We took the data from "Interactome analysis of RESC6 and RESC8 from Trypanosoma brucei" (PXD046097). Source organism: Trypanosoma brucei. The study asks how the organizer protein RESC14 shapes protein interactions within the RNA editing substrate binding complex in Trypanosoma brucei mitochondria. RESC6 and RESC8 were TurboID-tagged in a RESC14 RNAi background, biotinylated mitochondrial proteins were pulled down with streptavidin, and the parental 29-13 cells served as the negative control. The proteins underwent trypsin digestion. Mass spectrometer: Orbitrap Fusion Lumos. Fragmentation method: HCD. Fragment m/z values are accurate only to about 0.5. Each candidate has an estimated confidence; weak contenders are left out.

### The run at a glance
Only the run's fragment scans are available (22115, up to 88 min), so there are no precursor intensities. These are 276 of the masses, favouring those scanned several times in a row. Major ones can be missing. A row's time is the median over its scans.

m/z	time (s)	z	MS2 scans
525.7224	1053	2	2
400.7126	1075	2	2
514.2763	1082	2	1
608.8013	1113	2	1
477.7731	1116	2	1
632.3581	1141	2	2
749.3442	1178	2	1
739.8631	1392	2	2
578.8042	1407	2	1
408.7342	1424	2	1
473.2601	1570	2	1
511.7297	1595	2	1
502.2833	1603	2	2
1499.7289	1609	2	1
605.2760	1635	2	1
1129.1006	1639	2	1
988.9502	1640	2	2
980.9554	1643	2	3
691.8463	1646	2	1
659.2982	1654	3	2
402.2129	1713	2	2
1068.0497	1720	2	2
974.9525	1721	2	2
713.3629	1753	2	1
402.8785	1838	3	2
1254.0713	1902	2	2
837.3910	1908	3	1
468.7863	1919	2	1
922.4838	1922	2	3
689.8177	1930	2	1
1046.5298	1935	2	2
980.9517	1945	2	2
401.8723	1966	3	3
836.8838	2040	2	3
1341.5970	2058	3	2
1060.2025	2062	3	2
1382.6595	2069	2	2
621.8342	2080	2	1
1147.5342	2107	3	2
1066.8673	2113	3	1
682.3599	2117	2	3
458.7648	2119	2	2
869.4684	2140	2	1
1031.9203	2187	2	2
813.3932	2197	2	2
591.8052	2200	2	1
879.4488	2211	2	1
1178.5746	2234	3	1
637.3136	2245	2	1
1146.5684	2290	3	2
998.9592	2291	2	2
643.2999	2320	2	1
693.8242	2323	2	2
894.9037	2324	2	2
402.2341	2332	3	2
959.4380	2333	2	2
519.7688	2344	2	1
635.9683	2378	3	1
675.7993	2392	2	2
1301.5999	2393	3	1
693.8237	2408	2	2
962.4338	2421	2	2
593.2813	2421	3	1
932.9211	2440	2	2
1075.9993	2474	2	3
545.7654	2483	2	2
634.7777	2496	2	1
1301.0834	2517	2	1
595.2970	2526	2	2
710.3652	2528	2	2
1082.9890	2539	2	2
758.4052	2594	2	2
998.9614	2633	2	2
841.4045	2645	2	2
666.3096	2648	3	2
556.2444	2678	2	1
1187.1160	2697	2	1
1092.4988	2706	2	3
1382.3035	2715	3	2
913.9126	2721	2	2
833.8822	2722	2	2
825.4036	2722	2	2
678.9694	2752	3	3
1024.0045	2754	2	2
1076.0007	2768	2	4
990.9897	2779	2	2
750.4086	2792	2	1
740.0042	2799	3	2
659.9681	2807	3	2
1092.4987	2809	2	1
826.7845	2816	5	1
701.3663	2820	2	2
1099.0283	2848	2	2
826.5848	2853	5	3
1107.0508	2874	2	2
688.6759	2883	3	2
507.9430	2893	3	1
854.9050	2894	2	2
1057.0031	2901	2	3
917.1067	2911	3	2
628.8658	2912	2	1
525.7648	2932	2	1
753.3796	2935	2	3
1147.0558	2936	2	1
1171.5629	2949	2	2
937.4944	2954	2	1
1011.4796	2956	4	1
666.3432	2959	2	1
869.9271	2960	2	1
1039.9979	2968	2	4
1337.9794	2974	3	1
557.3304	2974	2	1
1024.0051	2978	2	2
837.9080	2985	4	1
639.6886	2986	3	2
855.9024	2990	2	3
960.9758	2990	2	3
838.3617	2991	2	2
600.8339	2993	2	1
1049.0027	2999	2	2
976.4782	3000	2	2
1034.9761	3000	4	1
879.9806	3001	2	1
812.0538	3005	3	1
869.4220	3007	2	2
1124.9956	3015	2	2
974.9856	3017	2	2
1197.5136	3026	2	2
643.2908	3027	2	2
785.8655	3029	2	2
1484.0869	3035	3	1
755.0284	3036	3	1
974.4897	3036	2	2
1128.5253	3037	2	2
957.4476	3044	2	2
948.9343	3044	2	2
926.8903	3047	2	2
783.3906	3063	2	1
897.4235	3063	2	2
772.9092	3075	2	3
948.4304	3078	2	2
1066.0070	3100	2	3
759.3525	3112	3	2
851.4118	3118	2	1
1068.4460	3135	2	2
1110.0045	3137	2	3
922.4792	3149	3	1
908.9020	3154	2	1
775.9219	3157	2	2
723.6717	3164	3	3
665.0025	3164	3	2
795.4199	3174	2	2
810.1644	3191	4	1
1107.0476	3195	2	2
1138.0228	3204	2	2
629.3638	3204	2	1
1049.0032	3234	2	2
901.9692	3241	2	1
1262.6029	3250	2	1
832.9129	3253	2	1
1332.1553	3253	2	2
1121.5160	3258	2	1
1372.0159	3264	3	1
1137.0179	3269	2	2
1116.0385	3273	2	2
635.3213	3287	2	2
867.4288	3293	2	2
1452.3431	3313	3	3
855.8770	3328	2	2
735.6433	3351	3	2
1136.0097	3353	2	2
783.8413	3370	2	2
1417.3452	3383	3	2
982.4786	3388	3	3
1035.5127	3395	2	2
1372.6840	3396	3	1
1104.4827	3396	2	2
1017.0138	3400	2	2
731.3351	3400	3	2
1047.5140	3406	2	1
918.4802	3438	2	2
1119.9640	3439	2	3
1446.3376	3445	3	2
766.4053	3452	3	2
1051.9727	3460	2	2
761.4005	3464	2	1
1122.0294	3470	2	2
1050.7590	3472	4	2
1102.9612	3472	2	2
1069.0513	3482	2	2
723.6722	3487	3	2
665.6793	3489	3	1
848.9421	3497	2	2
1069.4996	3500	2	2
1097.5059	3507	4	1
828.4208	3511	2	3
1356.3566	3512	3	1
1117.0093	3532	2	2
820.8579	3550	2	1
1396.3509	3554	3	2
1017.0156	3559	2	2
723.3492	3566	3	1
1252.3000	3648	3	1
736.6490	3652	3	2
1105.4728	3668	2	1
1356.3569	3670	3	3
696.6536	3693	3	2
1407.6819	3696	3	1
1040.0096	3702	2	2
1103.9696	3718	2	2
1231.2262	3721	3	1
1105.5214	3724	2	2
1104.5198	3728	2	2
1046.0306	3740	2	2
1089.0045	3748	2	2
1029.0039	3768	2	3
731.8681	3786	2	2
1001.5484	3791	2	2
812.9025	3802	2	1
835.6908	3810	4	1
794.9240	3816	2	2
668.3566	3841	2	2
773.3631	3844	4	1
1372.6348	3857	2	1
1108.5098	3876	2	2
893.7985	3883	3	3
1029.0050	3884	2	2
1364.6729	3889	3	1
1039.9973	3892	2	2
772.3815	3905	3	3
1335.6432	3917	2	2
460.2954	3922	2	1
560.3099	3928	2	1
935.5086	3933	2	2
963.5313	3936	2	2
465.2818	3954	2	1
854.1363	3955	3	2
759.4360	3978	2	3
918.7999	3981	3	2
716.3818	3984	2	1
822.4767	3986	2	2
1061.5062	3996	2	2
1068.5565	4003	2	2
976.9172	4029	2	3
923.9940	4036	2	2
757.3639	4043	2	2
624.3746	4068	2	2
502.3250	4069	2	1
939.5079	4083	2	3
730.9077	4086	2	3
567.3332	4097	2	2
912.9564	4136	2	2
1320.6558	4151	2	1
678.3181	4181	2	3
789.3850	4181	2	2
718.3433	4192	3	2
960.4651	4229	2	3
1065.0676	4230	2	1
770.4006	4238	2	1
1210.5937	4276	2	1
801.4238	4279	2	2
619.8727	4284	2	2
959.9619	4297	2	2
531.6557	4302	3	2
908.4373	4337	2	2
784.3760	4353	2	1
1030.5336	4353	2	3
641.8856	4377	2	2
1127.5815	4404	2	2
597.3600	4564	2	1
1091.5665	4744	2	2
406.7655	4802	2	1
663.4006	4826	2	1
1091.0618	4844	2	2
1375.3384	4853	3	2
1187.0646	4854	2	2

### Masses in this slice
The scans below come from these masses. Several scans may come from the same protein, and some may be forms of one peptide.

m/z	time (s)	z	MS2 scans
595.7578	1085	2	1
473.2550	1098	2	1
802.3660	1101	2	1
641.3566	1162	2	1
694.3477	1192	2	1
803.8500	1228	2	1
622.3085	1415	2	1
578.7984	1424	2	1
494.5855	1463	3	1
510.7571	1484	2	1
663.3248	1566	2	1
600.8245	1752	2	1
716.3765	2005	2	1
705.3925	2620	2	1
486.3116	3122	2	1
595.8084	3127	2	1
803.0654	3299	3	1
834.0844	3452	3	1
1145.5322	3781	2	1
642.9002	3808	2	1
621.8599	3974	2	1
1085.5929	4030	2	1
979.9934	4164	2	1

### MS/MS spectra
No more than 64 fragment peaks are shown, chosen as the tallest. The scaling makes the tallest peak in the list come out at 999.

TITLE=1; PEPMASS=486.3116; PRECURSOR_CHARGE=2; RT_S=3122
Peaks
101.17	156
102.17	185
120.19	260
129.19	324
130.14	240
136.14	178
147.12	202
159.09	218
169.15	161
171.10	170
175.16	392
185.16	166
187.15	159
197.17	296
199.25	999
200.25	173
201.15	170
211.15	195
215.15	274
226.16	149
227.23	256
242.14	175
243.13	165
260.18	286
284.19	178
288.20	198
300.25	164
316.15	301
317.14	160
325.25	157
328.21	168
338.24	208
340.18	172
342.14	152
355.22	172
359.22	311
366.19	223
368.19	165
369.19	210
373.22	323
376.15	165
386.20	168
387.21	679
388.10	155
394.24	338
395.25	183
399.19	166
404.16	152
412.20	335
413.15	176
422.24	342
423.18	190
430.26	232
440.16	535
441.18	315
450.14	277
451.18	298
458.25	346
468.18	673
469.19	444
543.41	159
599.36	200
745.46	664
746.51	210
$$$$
Explained peaks: 147.12 is y1+, 260.18 is y2+, 359.22 is y3+, 430.26 is y4+, 543.41 is y5+, 745.46 is y7+, 373.22 is y7++, 227.23 is b2+, 129.19 is y1-H2O+, 242.14 is y2-H2O+, 199.25 is a2+, 746.51 is y7+ isotope
Peptide candidates: {"LLSDIAVLK": "confident, 99%"}

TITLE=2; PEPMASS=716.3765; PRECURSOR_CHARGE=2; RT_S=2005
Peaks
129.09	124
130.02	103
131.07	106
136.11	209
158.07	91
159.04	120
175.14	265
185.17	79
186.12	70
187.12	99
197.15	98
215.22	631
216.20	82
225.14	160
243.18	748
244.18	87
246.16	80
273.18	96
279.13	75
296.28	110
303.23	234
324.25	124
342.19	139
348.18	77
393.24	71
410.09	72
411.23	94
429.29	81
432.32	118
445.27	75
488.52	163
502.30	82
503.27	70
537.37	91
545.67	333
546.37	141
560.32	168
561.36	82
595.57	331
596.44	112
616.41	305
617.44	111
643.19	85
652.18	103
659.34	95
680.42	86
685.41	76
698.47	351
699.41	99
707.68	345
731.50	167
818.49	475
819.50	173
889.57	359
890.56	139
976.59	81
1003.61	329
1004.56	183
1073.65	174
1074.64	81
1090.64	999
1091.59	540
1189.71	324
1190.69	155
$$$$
Explained peaks: 175.14 is y1+, 303.23 is y2+, 432.32 is y3+, 616.41 is y5+, 731.50 is y6+, 818.49 is y7+, 410.09 is y7++, 889.57 is y8+, 445.27 is y8++, 1003.61 is y9+, 502.30 is y9++, 1090.64 is y10+, 1189.71 is y11+, 595.57 is y11++, 652.18 is y12++, 243.18 is b2+, 342.19 is b3+, 429.29 is b4+, 1073.65 is y10-NH3+, 225.14 is b2-H2O+, 324.25 is b3-H2O+, 411.23 is b4-H2O+, 215.22 is a2+, 545.67 is y10++ or y4+, 707.68 is precursor-H2O++, 617.44 is y5+ isotope, 819.50 is y7+ isotope, 890.56 is y8+ isotope, 1004.56 is y9+ isotope, 1074.64 is y10-NH3+ isotope, 1091.59 is y10+ isotope, 1190.69 is y11+ isotope
Peptide candidates: {"ELVSNASDALEKR": "confident, 99%"}

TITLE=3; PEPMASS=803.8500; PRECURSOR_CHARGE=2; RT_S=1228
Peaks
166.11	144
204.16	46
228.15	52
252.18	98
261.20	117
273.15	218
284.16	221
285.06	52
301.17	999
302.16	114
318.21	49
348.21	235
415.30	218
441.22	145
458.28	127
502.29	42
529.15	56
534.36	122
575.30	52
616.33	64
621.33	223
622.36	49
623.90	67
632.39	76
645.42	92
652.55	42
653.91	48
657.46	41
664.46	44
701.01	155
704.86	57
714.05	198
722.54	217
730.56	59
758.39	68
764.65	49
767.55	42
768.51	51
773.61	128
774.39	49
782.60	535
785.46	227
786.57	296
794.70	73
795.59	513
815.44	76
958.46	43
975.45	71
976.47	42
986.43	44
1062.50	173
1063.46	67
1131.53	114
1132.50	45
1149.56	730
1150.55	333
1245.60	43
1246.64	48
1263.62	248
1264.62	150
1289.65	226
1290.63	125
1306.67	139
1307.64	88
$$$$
Explained peaks: 204.16 is y2+, 261.20 is y3+, 348.21 is y4+, 534.36 is y5+, 621.33 is y6+, 758.39 is y7+, 815.44 is y8+, 975.45 is y9+, 1062.50 is y10+, 1149.56 is y11+, 575.30 is y11++, 1306.67 is y12+, 653.91 is y12++, 722.54 is y13++, 301.17 is b2+, 458.28 is b3+, 632.39 is b5+, 986.43 is b8+, 1131.53 is y11-H2O+, 1289.65 is y12-NH3+, 284.16 is b2-NH3+, 441.22 is b3-NH3+, 273.15 is a2+, 622.36 is y6+ isotope, 976.47 is y9+ isotope, 1063.46 is y10+ isotope, 1150.55 is y11+ isotope, 1290.63 is y12-NH3+ isotope, 1307.64 is y12+ isotope
Peptide candidates: {"YHR[Deamidated]SSC[Carbamidomethyl]GHSWSGGK": "probable, 90%"}

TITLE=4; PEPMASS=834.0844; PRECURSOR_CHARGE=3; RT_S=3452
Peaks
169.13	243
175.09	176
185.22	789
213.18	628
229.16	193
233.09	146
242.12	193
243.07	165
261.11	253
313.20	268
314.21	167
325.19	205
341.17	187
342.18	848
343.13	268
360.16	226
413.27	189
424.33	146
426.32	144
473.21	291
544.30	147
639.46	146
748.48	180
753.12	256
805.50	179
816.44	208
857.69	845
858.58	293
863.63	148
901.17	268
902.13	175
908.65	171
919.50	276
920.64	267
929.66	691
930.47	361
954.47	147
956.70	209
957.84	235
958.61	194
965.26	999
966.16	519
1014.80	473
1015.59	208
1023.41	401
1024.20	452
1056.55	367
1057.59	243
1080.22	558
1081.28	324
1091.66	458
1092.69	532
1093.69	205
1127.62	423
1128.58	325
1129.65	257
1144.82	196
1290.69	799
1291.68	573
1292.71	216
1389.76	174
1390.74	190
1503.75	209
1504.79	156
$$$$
Explained peaks: 175.09 is y1+, 805.50 is y6+, 919.50 is y7+, 1056.55 is y8+, 1127.62 is y9+, 1290.69 is y10+, 1389.76 is y11+, 1503.75 is y12+, 857.69 is y14++, 901.17 is y15++, 929.66 is y16++, 965.26 is y17++, 1014.80 is y18++, 1080.22 is y19++, 1144.82 is y20++, 213.18 is b2+, 342.18 is b3+, 473.21 is b4+, 185.22 is a2+, 1057.59 is y8+ isotope, 1128.58 is y9+ isotope, 1291.68 is y10+ isotope, 1390.74 is y11+ isotope, 1504.79 is y12+ isotope
Peptide candidates: {"LVEMVAGSPLNVYAHNIEC[Carbamidomethyl]VER": "confident, 99%"}

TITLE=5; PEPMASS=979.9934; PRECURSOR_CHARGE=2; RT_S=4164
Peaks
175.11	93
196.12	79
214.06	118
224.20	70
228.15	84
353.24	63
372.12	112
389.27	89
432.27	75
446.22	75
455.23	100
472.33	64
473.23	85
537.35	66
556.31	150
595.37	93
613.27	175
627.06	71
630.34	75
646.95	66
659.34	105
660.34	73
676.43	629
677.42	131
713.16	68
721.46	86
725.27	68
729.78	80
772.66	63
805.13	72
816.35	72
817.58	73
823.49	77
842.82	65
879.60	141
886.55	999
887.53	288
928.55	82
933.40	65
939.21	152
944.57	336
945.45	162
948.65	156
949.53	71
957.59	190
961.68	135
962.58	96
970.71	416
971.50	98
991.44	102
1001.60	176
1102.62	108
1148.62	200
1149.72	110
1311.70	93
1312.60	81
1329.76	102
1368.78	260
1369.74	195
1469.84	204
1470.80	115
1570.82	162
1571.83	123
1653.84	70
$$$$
Explained peaks: 175.11 is y1+, 432.27 is y4+, 676.43 is y6+, 886.55 is y8+, 1001.60 is y9+, 1148.62 is y10+, 1311.70 is y11+, 1368.78 is y12+, 1469.84 is y13+, 1570.82 is y14+, 389.27 is b3+, 659.34 is y6-NH3+, 224.20 is b2-H2O+, 372.12 is b3-NH3+, 472.33 is b4-H2O+, 473.23 is b4-NH3+, 630.34 is b6-H2O+, 1653.84 is b15-H2O+, 214.06 is a2+, 970.71 is precursor-H2O++, 677.42 is y6+ isotope, 887.53 is y8+ isotope, 1149.72 is y10+ isotope, 1312.60 is y11+ isotope, 1369.74 is y12+ isotope, 1470.80 is y13+ isotope, 1571.83 is y14+ isotope
Peptide candidates: {"QLM[Oxidation]TTGYFDPIPFGSLR": "confident, 99%"}

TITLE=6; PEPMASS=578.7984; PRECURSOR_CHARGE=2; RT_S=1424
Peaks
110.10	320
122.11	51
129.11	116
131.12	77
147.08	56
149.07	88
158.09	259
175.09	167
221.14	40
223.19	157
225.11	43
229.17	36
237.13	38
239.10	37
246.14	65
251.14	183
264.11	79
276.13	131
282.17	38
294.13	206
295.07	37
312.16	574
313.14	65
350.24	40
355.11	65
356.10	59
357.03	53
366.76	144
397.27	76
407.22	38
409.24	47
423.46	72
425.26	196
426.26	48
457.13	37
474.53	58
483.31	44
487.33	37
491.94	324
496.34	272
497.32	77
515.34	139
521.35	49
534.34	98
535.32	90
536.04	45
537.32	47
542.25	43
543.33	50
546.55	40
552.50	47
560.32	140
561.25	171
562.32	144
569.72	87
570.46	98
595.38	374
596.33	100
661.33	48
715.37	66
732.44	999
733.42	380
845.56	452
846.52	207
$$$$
Explained peaks: 246.14 is y2+, 409.24 is y3+, 496.34 is y4+, 595.38 is y5+, 732.44 is y6+, 366.76 is y6++, 845.56 is y7+, 312.16 is b3+, 425.26 is b4+, 562.32 is b5+, 661.33 is b6+, 229.17 is y2-NH3+, 715.37 is y6-NH3+, 294.13 is b3-H2O+, 407.22 is b4-H2O+, 147.08 is a2+, 397.27 is a4+, 534.34 is a5+, 158.09 is y1-NH3+ or b2-NH3+, 175.09 is b2+ or y1+, 491.94 is y8++ or b9++, 569.72 is precursor-H2O++, 110.10 is imm H, 426.26 is b4+ isotope, 497.32 is y4+ isotope, 596.33 is y5+ isotope, 733.42 is y6+ isotope, 846.52 is y7+ isotope
Peptide candidates: {"SSHLHVSYAR": "confident, 99%"}

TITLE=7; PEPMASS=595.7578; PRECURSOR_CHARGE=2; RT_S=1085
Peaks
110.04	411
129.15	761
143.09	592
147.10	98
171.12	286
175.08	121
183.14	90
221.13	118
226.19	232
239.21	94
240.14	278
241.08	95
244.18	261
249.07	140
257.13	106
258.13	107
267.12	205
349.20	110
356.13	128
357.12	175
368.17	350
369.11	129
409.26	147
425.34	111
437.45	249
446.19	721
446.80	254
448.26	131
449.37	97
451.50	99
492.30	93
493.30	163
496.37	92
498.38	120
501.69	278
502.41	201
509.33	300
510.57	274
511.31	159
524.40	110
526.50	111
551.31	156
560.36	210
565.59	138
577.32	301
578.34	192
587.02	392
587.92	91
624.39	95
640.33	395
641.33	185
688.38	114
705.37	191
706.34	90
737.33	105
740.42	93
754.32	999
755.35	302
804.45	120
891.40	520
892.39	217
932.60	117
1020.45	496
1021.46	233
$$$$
Explained peaks: 175.08 is y1+, 349.20 is y3+, 509.33 is y4+, 640.33 is y5+, 754.32 is y6+, 891.40 is y7+, 446.19 is y7++, 1020.45 is y8+, 560.36 is y9++, 171.12 is b2+, 551.31 is b5+, 244.18 is y2-H2O+, 737.33 is y6-NH3+, 143.09 is a2+, 409.26 is a4+, 587.02 is precursor-H2O++, 110.04 is imm H, 641.33 is y5+ isotope, 755.35 is y6+ isotope, 892.39 is y7+ isotope, 1021.46 is y8+ isotope
Peptide candidates: {"AVEHNMC[Carbamidomethyl]SSR": "confident, 99%"}

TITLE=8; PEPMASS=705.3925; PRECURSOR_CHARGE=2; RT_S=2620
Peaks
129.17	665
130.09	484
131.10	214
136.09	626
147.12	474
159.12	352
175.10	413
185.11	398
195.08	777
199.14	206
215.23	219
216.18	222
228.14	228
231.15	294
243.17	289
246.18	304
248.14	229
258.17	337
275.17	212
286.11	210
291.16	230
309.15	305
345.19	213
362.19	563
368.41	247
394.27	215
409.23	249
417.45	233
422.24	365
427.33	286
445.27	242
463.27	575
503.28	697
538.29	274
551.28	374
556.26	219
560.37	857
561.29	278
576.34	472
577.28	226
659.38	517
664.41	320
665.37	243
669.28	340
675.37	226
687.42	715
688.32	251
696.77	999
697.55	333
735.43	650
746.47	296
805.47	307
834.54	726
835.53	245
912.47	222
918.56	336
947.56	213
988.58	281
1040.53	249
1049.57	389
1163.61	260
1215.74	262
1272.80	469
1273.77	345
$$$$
Explained peaks: nothing assigned
Peptide candidates: not identified

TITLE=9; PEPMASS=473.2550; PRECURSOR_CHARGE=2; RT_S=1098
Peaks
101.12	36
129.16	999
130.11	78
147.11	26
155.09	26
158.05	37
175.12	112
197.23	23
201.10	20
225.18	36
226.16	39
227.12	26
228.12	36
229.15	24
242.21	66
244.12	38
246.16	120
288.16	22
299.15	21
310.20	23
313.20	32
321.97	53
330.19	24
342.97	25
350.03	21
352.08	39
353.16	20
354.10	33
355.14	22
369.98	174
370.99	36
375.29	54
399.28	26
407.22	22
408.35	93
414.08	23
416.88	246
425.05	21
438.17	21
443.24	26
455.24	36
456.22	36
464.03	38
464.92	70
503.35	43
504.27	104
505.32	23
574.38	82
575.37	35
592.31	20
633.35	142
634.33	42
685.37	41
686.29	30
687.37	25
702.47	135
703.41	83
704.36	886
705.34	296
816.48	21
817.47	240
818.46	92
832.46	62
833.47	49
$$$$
Explained peaks: 175.12 is y1+, 246.16 is y2+, 375.29 is y3+, 504.27 is y4+, 633.35 is y5+, 704.36 is y6+, 832.46 is y7+, 416.88 is y7++, 242.21 is b2+, 313.20 is b3+, 225.18 is b2-NH3+, 505.32 is y4+ isotope, 634.33 is y5+ isotope, 705.34 is y6+ isotope
Peptide candidates: {"IKAEEEAR": "possible, 50%", "LKAEEEAR": "possible, 50%"}
The sequence fits with Ile and with Leu.

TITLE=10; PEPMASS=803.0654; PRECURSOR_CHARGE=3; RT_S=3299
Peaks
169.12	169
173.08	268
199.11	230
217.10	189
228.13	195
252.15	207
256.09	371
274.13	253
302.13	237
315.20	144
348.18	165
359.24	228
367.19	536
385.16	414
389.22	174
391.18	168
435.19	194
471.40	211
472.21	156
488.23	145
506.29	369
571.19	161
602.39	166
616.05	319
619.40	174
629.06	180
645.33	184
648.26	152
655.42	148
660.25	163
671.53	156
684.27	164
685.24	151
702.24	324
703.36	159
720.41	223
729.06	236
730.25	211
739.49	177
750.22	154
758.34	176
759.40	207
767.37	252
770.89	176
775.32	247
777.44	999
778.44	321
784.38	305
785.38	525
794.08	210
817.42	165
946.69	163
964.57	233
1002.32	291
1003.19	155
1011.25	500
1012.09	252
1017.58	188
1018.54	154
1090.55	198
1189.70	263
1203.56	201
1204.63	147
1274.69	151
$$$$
Explained peaks: 435.19 is y5+, 506.29 is y6+, 619.40 is y7+, 720.41 is y8+, 777.44 is y9+, 389.22 is y9++, 1011.25 is y20++, 217.10 is b2+, 274.13 is b3+, 1090.55 is b10+, 1203.56 is b11+, 1274.69 is b12+, 702.24 is b13++, 488.23 is y6-H2O+, 199.11 is b2-H2O+, 256.09 is b3-H2O+, 629.06 is b12-H2O++, 359.24 is a4+, 602.39 is b11++ or y7-NH3+, 759.40 is b14++ or y9-H2O+, 778.44 is y9+ isotope
Peptide candidates: {"DTGIGMTREELAENLGTIAGSGSK": "confident, 99%"}

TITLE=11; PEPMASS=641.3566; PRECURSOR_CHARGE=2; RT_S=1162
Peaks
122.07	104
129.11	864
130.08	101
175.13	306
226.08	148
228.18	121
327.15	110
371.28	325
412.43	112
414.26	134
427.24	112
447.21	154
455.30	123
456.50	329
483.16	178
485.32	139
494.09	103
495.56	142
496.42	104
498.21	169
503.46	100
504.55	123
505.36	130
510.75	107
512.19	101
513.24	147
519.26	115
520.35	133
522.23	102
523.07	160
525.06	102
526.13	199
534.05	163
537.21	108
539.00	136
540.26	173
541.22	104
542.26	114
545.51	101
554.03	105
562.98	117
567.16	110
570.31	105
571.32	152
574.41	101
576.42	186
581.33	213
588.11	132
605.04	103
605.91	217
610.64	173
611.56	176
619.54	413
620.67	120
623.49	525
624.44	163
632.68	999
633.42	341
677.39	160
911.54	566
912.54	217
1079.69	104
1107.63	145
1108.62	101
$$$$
Explained peaks: 175.13 is y1+, 519.26 is y5+, 677.39 is y7+, 911.54 is y9+, 456.50 is y9++, 371.28 is b3+, 1107.63 is b11+, 414.26 is y4-H2O+, 632.68 is precursor-H2O++, 912.54 is y9+ isotope, 1108.62 is b11+ isotope
Peptide candidates: {"ITRPHGTSGTVR": "confident, 99%"}

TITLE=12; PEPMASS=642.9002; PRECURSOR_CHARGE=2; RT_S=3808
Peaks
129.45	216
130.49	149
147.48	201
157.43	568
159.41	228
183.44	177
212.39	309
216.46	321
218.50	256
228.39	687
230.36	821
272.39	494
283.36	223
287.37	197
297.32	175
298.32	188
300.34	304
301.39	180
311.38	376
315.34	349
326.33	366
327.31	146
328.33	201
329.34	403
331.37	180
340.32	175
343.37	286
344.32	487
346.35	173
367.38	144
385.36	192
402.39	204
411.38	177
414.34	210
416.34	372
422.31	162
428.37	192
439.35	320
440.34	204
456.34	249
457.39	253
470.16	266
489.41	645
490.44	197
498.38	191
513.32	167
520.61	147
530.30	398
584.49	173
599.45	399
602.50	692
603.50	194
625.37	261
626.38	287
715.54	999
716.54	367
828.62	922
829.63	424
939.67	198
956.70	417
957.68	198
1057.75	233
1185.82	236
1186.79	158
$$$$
Explained peaks: 331.37 is y3+, 402.39 is y4+, 489.41 is y5+, 602.50 is y6+, 715.54 is y7+, 828.62 is y8+, 956.70 is y9+, 1057.75 is y10+, 1185.82 is y12+, 228.39 is b3+, 329.34 is b4+, 457.39 is b5+, 385.36 is y4-NH3+, 939.67 is y9-NH3+, 520.61 is y10-H2O++, 439.35 is b5-H2O+, 584.49 is y6-H2O+ or y12-H2O++, 490.44 is y5+ isotope, 603.50 is y6+ isotope, 716.54 is y7+ isotope, 829.63 is y8+ isotope, 957.68 is y9+ isotope, 1186.79 is y12+ isotope
Peptide candidates: {"VGATQLLISALAK": "confident, 99%"}

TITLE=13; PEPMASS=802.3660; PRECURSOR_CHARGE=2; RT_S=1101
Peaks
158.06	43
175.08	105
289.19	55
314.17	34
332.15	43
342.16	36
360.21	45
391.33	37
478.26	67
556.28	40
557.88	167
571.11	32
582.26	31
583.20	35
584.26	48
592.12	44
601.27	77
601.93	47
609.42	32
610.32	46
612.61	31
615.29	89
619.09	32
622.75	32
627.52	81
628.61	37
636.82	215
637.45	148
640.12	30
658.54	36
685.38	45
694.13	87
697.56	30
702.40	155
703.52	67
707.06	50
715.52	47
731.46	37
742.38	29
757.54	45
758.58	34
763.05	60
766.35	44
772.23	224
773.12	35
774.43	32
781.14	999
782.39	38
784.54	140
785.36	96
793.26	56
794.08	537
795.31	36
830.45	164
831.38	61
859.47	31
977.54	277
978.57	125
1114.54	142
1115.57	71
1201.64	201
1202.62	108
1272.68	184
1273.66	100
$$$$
Explained peaks: 391.33 is y3+, 478.26 is y4+, 615.29 is y5+, 702.40 is y6+, 830.45 is y7+, 977.54 is y8+, 1114.54 is y9+, 557.88 is y9++, 1201.64 is y10+, 1272.68 is y11+, 636.82 is y11++, 332.15 is b3+, 627.52 is b6+, 774.43 is b7+, 685.38 is y6-NH3+, 314.17 is b3-H2O+, 609.42 is b6-H2O+, 610.32 is b6-NH3+, 757.54 is b7-NH3+, 175.08 is b2+ or y1+, 628.61 is b6+ isotope, 703.52 is y6+ isotope, 831.38 is y7+ isotope, 978.57 is y8+ isotope, 1115.57 is y9+ isotope, 1202.62 is y10+ isotope, 1273.66 is y11+ isotope
Peptide candidates: {"SSR[Deamidated]ASHFQSHSSER": "probable, 90%"}

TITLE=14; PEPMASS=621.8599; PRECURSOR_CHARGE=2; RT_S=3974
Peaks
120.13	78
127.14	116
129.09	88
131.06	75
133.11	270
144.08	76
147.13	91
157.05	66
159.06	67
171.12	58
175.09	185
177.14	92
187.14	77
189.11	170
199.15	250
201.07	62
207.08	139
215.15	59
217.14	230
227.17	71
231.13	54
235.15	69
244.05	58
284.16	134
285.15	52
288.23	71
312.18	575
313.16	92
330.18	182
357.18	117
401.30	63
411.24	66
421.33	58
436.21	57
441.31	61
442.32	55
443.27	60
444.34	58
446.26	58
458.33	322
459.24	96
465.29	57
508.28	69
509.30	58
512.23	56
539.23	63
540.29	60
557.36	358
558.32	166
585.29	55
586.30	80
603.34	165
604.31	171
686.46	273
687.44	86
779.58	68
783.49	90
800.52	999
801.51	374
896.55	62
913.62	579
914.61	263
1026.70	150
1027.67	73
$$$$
Explained peaks: 175.09 is y1+, 288.23 is y2+, 401.30 is y3+, 458.33 is y4+, 686.46 is y6+, 800.52 is y7+, 913.62 is y8+, 1026.70 is y9+, 217.14 is b2+, 330.18 is b3+, 443.27 is b4+, 441.31 is y4-NH3+, 783.49 is y7-NH3+, 896.55 is y8-NH3+, 199.15 is b2-H2O+, 312.18 is b3-H2O+, 189.11 is a2+, 557.36 is y5+ or b5+, 459.24 is y4+ isotope, 687.44 is y6+ isotope, 801.51 is y7+ isotope, 914.61 is y8+ isotope, 1027.67 is y9+ isotope
Peptide candidates: {"DTLLNEVGLLR": "confident, 99%"}

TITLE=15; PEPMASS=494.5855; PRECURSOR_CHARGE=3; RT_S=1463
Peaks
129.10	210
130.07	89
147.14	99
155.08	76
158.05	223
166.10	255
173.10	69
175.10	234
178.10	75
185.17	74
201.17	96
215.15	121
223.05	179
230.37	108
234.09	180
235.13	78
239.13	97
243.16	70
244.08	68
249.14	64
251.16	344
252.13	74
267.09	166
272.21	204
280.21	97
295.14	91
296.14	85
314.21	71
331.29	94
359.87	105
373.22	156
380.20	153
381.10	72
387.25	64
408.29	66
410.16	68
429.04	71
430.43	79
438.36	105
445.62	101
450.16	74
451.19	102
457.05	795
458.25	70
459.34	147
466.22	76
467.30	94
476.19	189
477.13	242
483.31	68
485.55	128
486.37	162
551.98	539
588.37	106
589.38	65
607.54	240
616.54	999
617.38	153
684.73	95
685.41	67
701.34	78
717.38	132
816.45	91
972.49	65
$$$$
Explained peaks: 175.10 is y1+, 331.29 is y2+, 166.10 is y2++, 295.14 is y4++, 359.87 is y5++, 551.98 is y9++, 616.54 is y10++, 684.73 is y11++, 457.05 is y11+++, 251.16 is b2+, 380.20 is b3+, 158.05 is y1-NH3+, 314.21 is y2-NH3+, 701.34 is y5-NH3+, 972.49 is y8-NH3+, 486.37 is y8-H2O++, 438.36 is b8-H2O++, 223.05 is a2+
Peptide candidates: {"LHELAAEEEERR": "confident, 99%"}

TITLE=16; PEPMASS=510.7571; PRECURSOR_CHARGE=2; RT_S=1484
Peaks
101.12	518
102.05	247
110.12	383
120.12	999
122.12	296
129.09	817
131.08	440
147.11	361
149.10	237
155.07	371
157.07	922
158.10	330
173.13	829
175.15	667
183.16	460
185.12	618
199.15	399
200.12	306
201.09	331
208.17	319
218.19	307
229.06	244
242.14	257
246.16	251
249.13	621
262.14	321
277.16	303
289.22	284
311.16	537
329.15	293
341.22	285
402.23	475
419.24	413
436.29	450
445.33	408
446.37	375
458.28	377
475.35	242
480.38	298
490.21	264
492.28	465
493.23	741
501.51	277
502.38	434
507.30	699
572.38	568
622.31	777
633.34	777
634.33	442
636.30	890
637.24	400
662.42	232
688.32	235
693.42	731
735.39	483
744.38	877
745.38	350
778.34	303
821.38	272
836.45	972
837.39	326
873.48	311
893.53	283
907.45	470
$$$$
Explained peaks: 147.11 is y1+, 218.19 is y2+, 636.30 is y5+, 735.39 is y6+, 836.45 is y7+, 907.45 is y8+, 185.12 is b2+, 129.09 is y1-H2O+, 329.15 is y3-H2O+, 157.07 is a2+, 637.24 is y5+ isotope, 837.39 is y7+ isotope
Peptide candidates: {"LATVC[Carbamidomethyl]EEAK": "confident, 99%"}

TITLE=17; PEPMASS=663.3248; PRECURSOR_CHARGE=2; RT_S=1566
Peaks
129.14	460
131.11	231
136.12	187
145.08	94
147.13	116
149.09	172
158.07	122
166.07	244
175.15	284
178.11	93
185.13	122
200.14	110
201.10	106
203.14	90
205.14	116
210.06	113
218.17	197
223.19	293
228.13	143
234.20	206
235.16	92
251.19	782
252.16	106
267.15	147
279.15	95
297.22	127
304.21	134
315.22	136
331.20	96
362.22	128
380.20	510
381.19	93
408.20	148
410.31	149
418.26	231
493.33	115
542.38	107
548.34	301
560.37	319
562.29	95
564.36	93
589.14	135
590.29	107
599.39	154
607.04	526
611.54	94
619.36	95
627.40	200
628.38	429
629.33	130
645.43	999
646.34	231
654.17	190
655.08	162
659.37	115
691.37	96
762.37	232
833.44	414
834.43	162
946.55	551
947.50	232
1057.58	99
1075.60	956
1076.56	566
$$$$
Relative to scan 15, the neutral mass is about 156.10 Da lighter. Shared peaks include scan 15's b2+, b3+ and y1+. Moved by the same mass, divided by the ion's charge: scan 15's y11++ to 607.04 (y10++ here).
Explained peaks: 175.15 is y1+, 304.21 is y2+, 562.29 is y4+, 691.37 is y5+, 762.37 is y6+, 833.44 is y7+, 946.55 is y8+, 1075.60 is y9+, 607.04 is y10++, 251.19 is b2+, 380.20 is b3+, 493.33 is b4+, 564.36 is b5+, 362.22 is b3-H2O+, 223.19 is a2+, 381.19 is b3+ isotope, 834.43 is y7+ isotope, 947.50 is y8+ isotope, 1076.56 is y9+ isotope
Peptide candidates: {"LHELAAEEEER": "confident, 99%"}

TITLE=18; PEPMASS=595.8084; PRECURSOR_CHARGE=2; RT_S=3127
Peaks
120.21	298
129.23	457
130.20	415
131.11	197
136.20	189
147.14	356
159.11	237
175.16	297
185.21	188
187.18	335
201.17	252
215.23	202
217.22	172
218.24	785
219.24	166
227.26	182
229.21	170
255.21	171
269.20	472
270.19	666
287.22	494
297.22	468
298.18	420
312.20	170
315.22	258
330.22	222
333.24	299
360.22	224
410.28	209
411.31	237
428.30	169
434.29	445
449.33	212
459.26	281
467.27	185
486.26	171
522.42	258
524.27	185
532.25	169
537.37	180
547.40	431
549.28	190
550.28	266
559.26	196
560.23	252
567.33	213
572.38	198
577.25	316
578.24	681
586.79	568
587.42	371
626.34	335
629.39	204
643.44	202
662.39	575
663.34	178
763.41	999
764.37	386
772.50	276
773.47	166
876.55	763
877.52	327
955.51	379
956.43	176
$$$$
Explained peaks: 147.14 is y1+, 218.24 is y2+, 333.24 is y3+, 434.29 is y4+, 547.40 is y5+, 662.39 is y6+, 763.41 is y7+, 876.55 is y8+, 315.22 is b2+, 428.30 is b3+, 129.23 is y1-H2O+, 201.17 is y2-NH3+, 297.22 is b2-H2O+, 410.28 is b3-H2O+, 411.31 is b3-NH3+, 626.34 is b5-H2O+, 955.51 is b8-H2O+, 287.22 is a2+, 586.79 is precursor-H2O++, 159.11 is imm W, 663.34 is y6+ isotope, 764.37 is y7+ isotope, 877.52 is y8+ isotope, 956.43 is b8-H2O+ isotope
Peptide candidates: {"QWLTDLTDAK": "confident, 99%"}

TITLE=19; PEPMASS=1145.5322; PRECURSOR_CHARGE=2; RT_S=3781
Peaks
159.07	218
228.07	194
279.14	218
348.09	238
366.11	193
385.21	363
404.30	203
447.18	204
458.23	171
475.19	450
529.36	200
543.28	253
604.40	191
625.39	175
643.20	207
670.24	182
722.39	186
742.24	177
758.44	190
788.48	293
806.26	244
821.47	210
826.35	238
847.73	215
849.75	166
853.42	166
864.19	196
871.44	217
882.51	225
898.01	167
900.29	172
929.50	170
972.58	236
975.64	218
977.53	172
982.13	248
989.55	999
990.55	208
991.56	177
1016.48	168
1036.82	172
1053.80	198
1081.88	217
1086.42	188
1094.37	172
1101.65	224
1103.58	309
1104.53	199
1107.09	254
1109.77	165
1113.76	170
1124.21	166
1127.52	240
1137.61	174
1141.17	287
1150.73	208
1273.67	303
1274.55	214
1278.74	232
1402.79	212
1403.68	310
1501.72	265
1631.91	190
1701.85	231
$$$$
Explained peaks: 404.30 is y3+, 821.47 is y7+, 989.55 is y9+, 1403.68 is y13+, 1631.91 is y15+, 475.19 is b4+, 788.48 is b7+, 1016.48 is b9+, 972.58 is y9-NH3+, 458.23 is b4-NH3+, 447.18 is a4+, 1273.67 is a12+, 990.55 is y9+ isotope
Peptide candidates: {"C[Carbamidomethyl]SNLLAEVEGLN[Deamidated]PANSTDQEK": "possible, 55%", "C[Carbamidomethyl]SNLLAEVEGLNPANSTDQEK at M+1": "unlikely, 20%"}
The 1 Da shift has two readings: isotope or deamidation.

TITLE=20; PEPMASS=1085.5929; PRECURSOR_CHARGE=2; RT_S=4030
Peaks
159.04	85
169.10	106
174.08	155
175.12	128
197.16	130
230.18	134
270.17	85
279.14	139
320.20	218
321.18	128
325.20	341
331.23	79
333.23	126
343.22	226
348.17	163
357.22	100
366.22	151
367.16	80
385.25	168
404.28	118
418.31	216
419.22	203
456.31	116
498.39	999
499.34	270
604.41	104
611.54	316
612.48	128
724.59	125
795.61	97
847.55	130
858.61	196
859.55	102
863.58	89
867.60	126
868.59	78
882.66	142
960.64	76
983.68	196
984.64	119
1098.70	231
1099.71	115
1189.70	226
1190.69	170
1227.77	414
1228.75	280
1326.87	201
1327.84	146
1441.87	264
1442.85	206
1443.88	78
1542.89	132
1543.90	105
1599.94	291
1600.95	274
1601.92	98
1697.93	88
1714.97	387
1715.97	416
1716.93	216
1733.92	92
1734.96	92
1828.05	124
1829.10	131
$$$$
Explained peaks: 498.39 is y4+, 611.54 is y5+, 724.59 is y6+, 795.61 is y7+, 882.66 is y8+, 983.68 is y9+, 1098.70 is y10+, 1227.77 is y11+, 1326.87 is y12+, 1441.87 is y13+, 1542.89 is y14+, 1599.94 is y15+, 1714.97 is y16+, 1828.05 is y17+, 343.22 is b3+, 456.31 is b4+, 270.17 is y2-H2O+, 1697.93 is y16-NH3+, 197.16 is b2-H2O+, 325.20 is b3-H2O+, 499.34 is y4+ isotope, 612.48 is y5+ isotope, 984.64 is y9+ isotope, 1099.71 is y10+ isotope, 1228.75 is y11+ isotope, 1327.84 is y12+ isotope, 1442.85 is y13+ isotope, 1543.90 is y14+ isotope, 1600.95 is y15+ isotope, 1715.97 is y16+ isotope, 1829.10 is y17+ isotope
Peptide candidates: {"ITQIDGTDVEDTSAIIPLIR": "probable, 90%"}

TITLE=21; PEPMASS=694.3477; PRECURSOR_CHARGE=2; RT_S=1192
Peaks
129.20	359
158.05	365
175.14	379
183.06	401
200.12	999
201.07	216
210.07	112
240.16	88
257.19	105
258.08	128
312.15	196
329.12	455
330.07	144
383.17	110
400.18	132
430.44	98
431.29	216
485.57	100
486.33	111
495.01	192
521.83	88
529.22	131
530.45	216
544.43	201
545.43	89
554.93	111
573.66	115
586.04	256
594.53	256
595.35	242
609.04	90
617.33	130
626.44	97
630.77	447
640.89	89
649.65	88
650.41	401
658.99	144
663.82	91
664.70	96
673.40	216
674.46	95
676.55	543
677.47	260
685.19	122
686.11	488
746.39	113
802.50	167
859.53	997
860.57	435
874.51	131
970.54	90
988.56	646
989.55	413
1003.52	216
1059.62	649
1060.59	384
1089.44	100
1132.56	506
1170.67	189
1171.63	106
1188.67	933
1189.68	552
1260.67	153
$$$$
Explained peaks: 175.14 is y1+, 431.29 is y3+, 544.43 is y4+, 673.40 is y5+, 802.50 is y6+, 859.53 is y7+, 430.44 is y7++, 988.56 is y8+, 495.01 is y8++, 1059.62 is y9+, 530.45 is y9++, 1188.67 is y10+, 658.99 is y11++, 200.12 is b2+, 329.12 is b3+, 400.18 is b4+, 529.22 is b5+, 970.54 is y8-H2O+, 183.06 is b2-NH3+, 312.15 is b3-NH3+, 383.17 is b4-NH3+, 545.43 is y4+ isotope, 674.46 is y5+ isotope, 860.57 is y7+ isotope, 989.55 is y8+ isotope, 1060.59 is y9+ isotope, 1189.68 is y10+ isotope
Peptide candidates: {"AQEAEGEEIQKR": "confident, 99%"}

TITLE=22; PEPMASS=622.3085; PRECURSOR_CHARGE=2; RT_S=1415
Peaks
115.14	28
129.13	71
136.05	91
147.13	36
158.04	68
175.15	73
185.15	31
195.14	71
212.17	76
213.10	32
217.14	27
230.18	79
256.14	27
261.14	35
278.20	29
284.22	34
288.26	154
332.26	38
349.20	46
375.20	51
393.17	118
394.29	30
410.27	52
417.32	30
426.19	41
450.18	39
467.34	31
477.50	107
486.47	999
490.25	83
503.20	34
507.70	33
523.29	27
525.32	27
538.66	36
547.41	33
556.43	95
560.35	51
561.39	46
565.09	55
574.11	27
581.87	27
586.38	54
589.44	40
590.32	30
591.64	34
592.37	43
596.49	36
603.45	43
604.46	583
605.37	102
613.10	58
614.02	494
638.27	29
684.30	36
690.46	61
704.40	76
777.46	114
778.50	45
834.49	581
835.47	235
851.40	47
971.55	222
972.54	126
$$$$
Explained peaks: 175.15 is y1+, 288.26 is y2+, 417.32 is y3+, 603.45 is y5+, 690.46 is y6+, 777.46 is y7+, 834.49 is y8+, 971.55 is y9+, 486.47 is y9++, 410.27 is b3+, 467.34 is b4+, 586.38 is y5-NH3+, 477.50 is y9-H2O++, 256.14 is b2-NH3+, 393.17 is b3-NH3+, 450.18 is b4-NH3+, 394.29 is b3-NH3+ isotope, 778.50 is y7+ isotope, 835.47 is y8+ isotope, 972.54 is y9+ isotope
Peptide candidates: {"DR[Deamidated]HGSSSVELR": "probable, 85%"}

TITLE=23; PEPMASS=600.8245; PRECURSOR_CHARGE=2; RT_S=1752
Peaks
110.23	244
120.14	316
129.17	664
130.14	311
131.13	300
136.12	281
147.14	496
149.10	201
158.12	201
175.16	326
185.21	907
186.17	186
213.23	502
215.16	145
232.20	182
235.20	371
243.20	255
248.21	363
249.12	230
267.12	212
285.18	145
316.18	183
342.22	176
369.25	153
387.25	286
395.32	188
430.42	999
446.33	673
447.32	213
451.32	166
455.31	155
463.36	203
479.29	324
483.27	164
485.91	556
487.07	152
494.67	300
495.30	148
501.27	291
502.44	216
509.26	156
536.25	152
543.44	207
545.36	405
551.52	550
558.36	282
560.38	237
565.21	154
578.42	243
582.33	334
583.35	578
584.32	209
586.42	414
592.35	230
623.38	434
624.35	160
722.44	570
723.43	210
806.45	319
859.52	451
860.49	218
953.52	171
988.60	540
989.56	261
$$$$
Explained peaks: 147.14 is y1+, 248.21 is y2+, 395.32 is y3+, 509.26 is y4+, 623.38 is y5+, 722.44 is y6+, 859.52 is y7+, 430.42 is y7++, 988.60 is y8+, 551.52 is y9++, 213.23 is b2+, 342.22 is b3+, 479.29 is b4+, 578.42 is b5+, 806.45 is b7+, 953.52 is b8+, 129.17 is y1-H2O+, 560.38 is b5-H2O+, 185.21 is a2+, 451.32 is a4+, 110.23 is imm H, 120.14 is imm F, 624.35 is y5+ isotope, 723.43 is y6+ isotope, 860.49 is y7+ isotope, 989.56 is y8+ isotope
Peptide candidates: {"VLEHVNNFTK": "confident, 99%"}

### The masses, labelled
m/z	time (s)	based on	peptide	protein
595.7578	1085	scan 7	AVEHNMC[Carbamidomethyl]SSR	Tb07.8P12.850
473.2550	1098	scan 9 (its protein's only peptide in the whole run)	IKAEEEAR (I or L uncertain)	Tb07.30D13.380 (rests on one peptide)
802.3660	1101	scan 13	SSR[Deamidated]ASHFQSHSSER	FLG2 of Homo sapiens, a contaminant
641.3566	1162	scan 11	ITRPHGTSGTVR	Tb04.1H19.150
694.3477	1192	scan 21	AQEAEGEEIQKR	Tb05.45E22.830
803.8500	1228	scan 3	YHR[Deamidated]SSC[Carbamidomethyl]GHSWSGGK	FLG2 of Homo sapiens, a contaminant
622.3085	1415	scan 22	DR[Deamidated]HGSSSVELR	FLG2 of Homo sapiens, a contaminant
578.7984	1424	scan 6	SSHLHVSYAR	Tb07.8P12.850
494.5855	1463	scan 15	LHELAAEEEERR	Tb07.28B13.750
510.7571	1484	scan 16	LATVC[Carbamidomethyl]EEAK	Tb10.61.1530
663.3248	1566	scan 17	LHELAAEEEER	Tb07.28B13.750
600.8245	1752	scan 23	VLEHVNNFTK	Tb10.61.1530
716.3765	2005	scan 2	ELVSNASDALEKR	Heat shock protein, mitochondrial, putative (Q386P5)
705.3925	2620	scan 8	not assigned	-
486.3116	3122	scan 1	LLSDIAVLK	Tb05.45E22.830
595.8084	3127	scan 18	QWLTDLTDAK	Tb07.8P12.850
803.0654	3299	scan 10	DTGIGMTREELAENLGTIAGSGSK	Heat shock protein, mitochondrial, putative (Q386P5)
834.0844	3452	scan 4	LVEMVAGSPLNVYAHNIEC[Carbamidomethyl]VER	Tb10.61.1530
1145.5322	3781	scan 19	C[Carbamidomethyl]SNLLAEVEGLN[Deamidated]PANSTDQEK (uncertain)	Uncharacterized protein (Q381S8), if the peptide is right
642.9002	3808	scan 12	VGATQLLISALAK	Tb07.8P12.850
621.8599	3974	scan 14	DTLLNEVGLLR	Tb05.45E22.830
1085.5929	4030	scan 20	ITQIDGTDVEDTSAIIPLIR	Uncharacterized protein (Q381S8)
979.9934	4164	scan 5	QLM[Oxidation]TTGYFDPIPFGSLR	Tb07.28B13.750

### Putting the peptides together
- Scans 1, 14 and 21: 3 peptides of Paraflagellar rod component Par4, putative (Tb05.45E22.830, Q57Z01). These scans cover residues 26-37, 102-112 and 434-442 of its 579 residues.
- Scans 2 and 10: 2 peptides of Heat shock protein, mitochondrial, putative (Tb11.02.0250, Q386P5). These scans cover residues 144-156 and 193-216 of its 753 residues.
- Scans 3, 13 and 22: 3 peptides of Filaggrin-2 (FLG2, Q5D862, Homo sapiens), a common contaminant. These scans cover residues 181-205 and 2322-2335 of its 2391 residues.
- Scans 4, 16 and 23: 3 peptides of Lipoyl synthase, mitochondrial (Tb10.61.1530, Q388A7). These scans cover residues 121-129, 244-265 and 283-292 of its 409 residues.
- Scans 5, 15 and 17: 3 peptides of Protein arginine methyltransferase NDUFAF7 (Tb07.28B13.750, Q57WE9). These scans cover residues 45-56 and 112-128 of its 510 residues.
- Scans 6, 7, 12 and 18: 4 peptides of Uncharacterized protein (Tb07.8P12.850, Q57TZ8). These scans cover residues 105-117, 233-242, 696-705 and 756-765 of its 773 residues.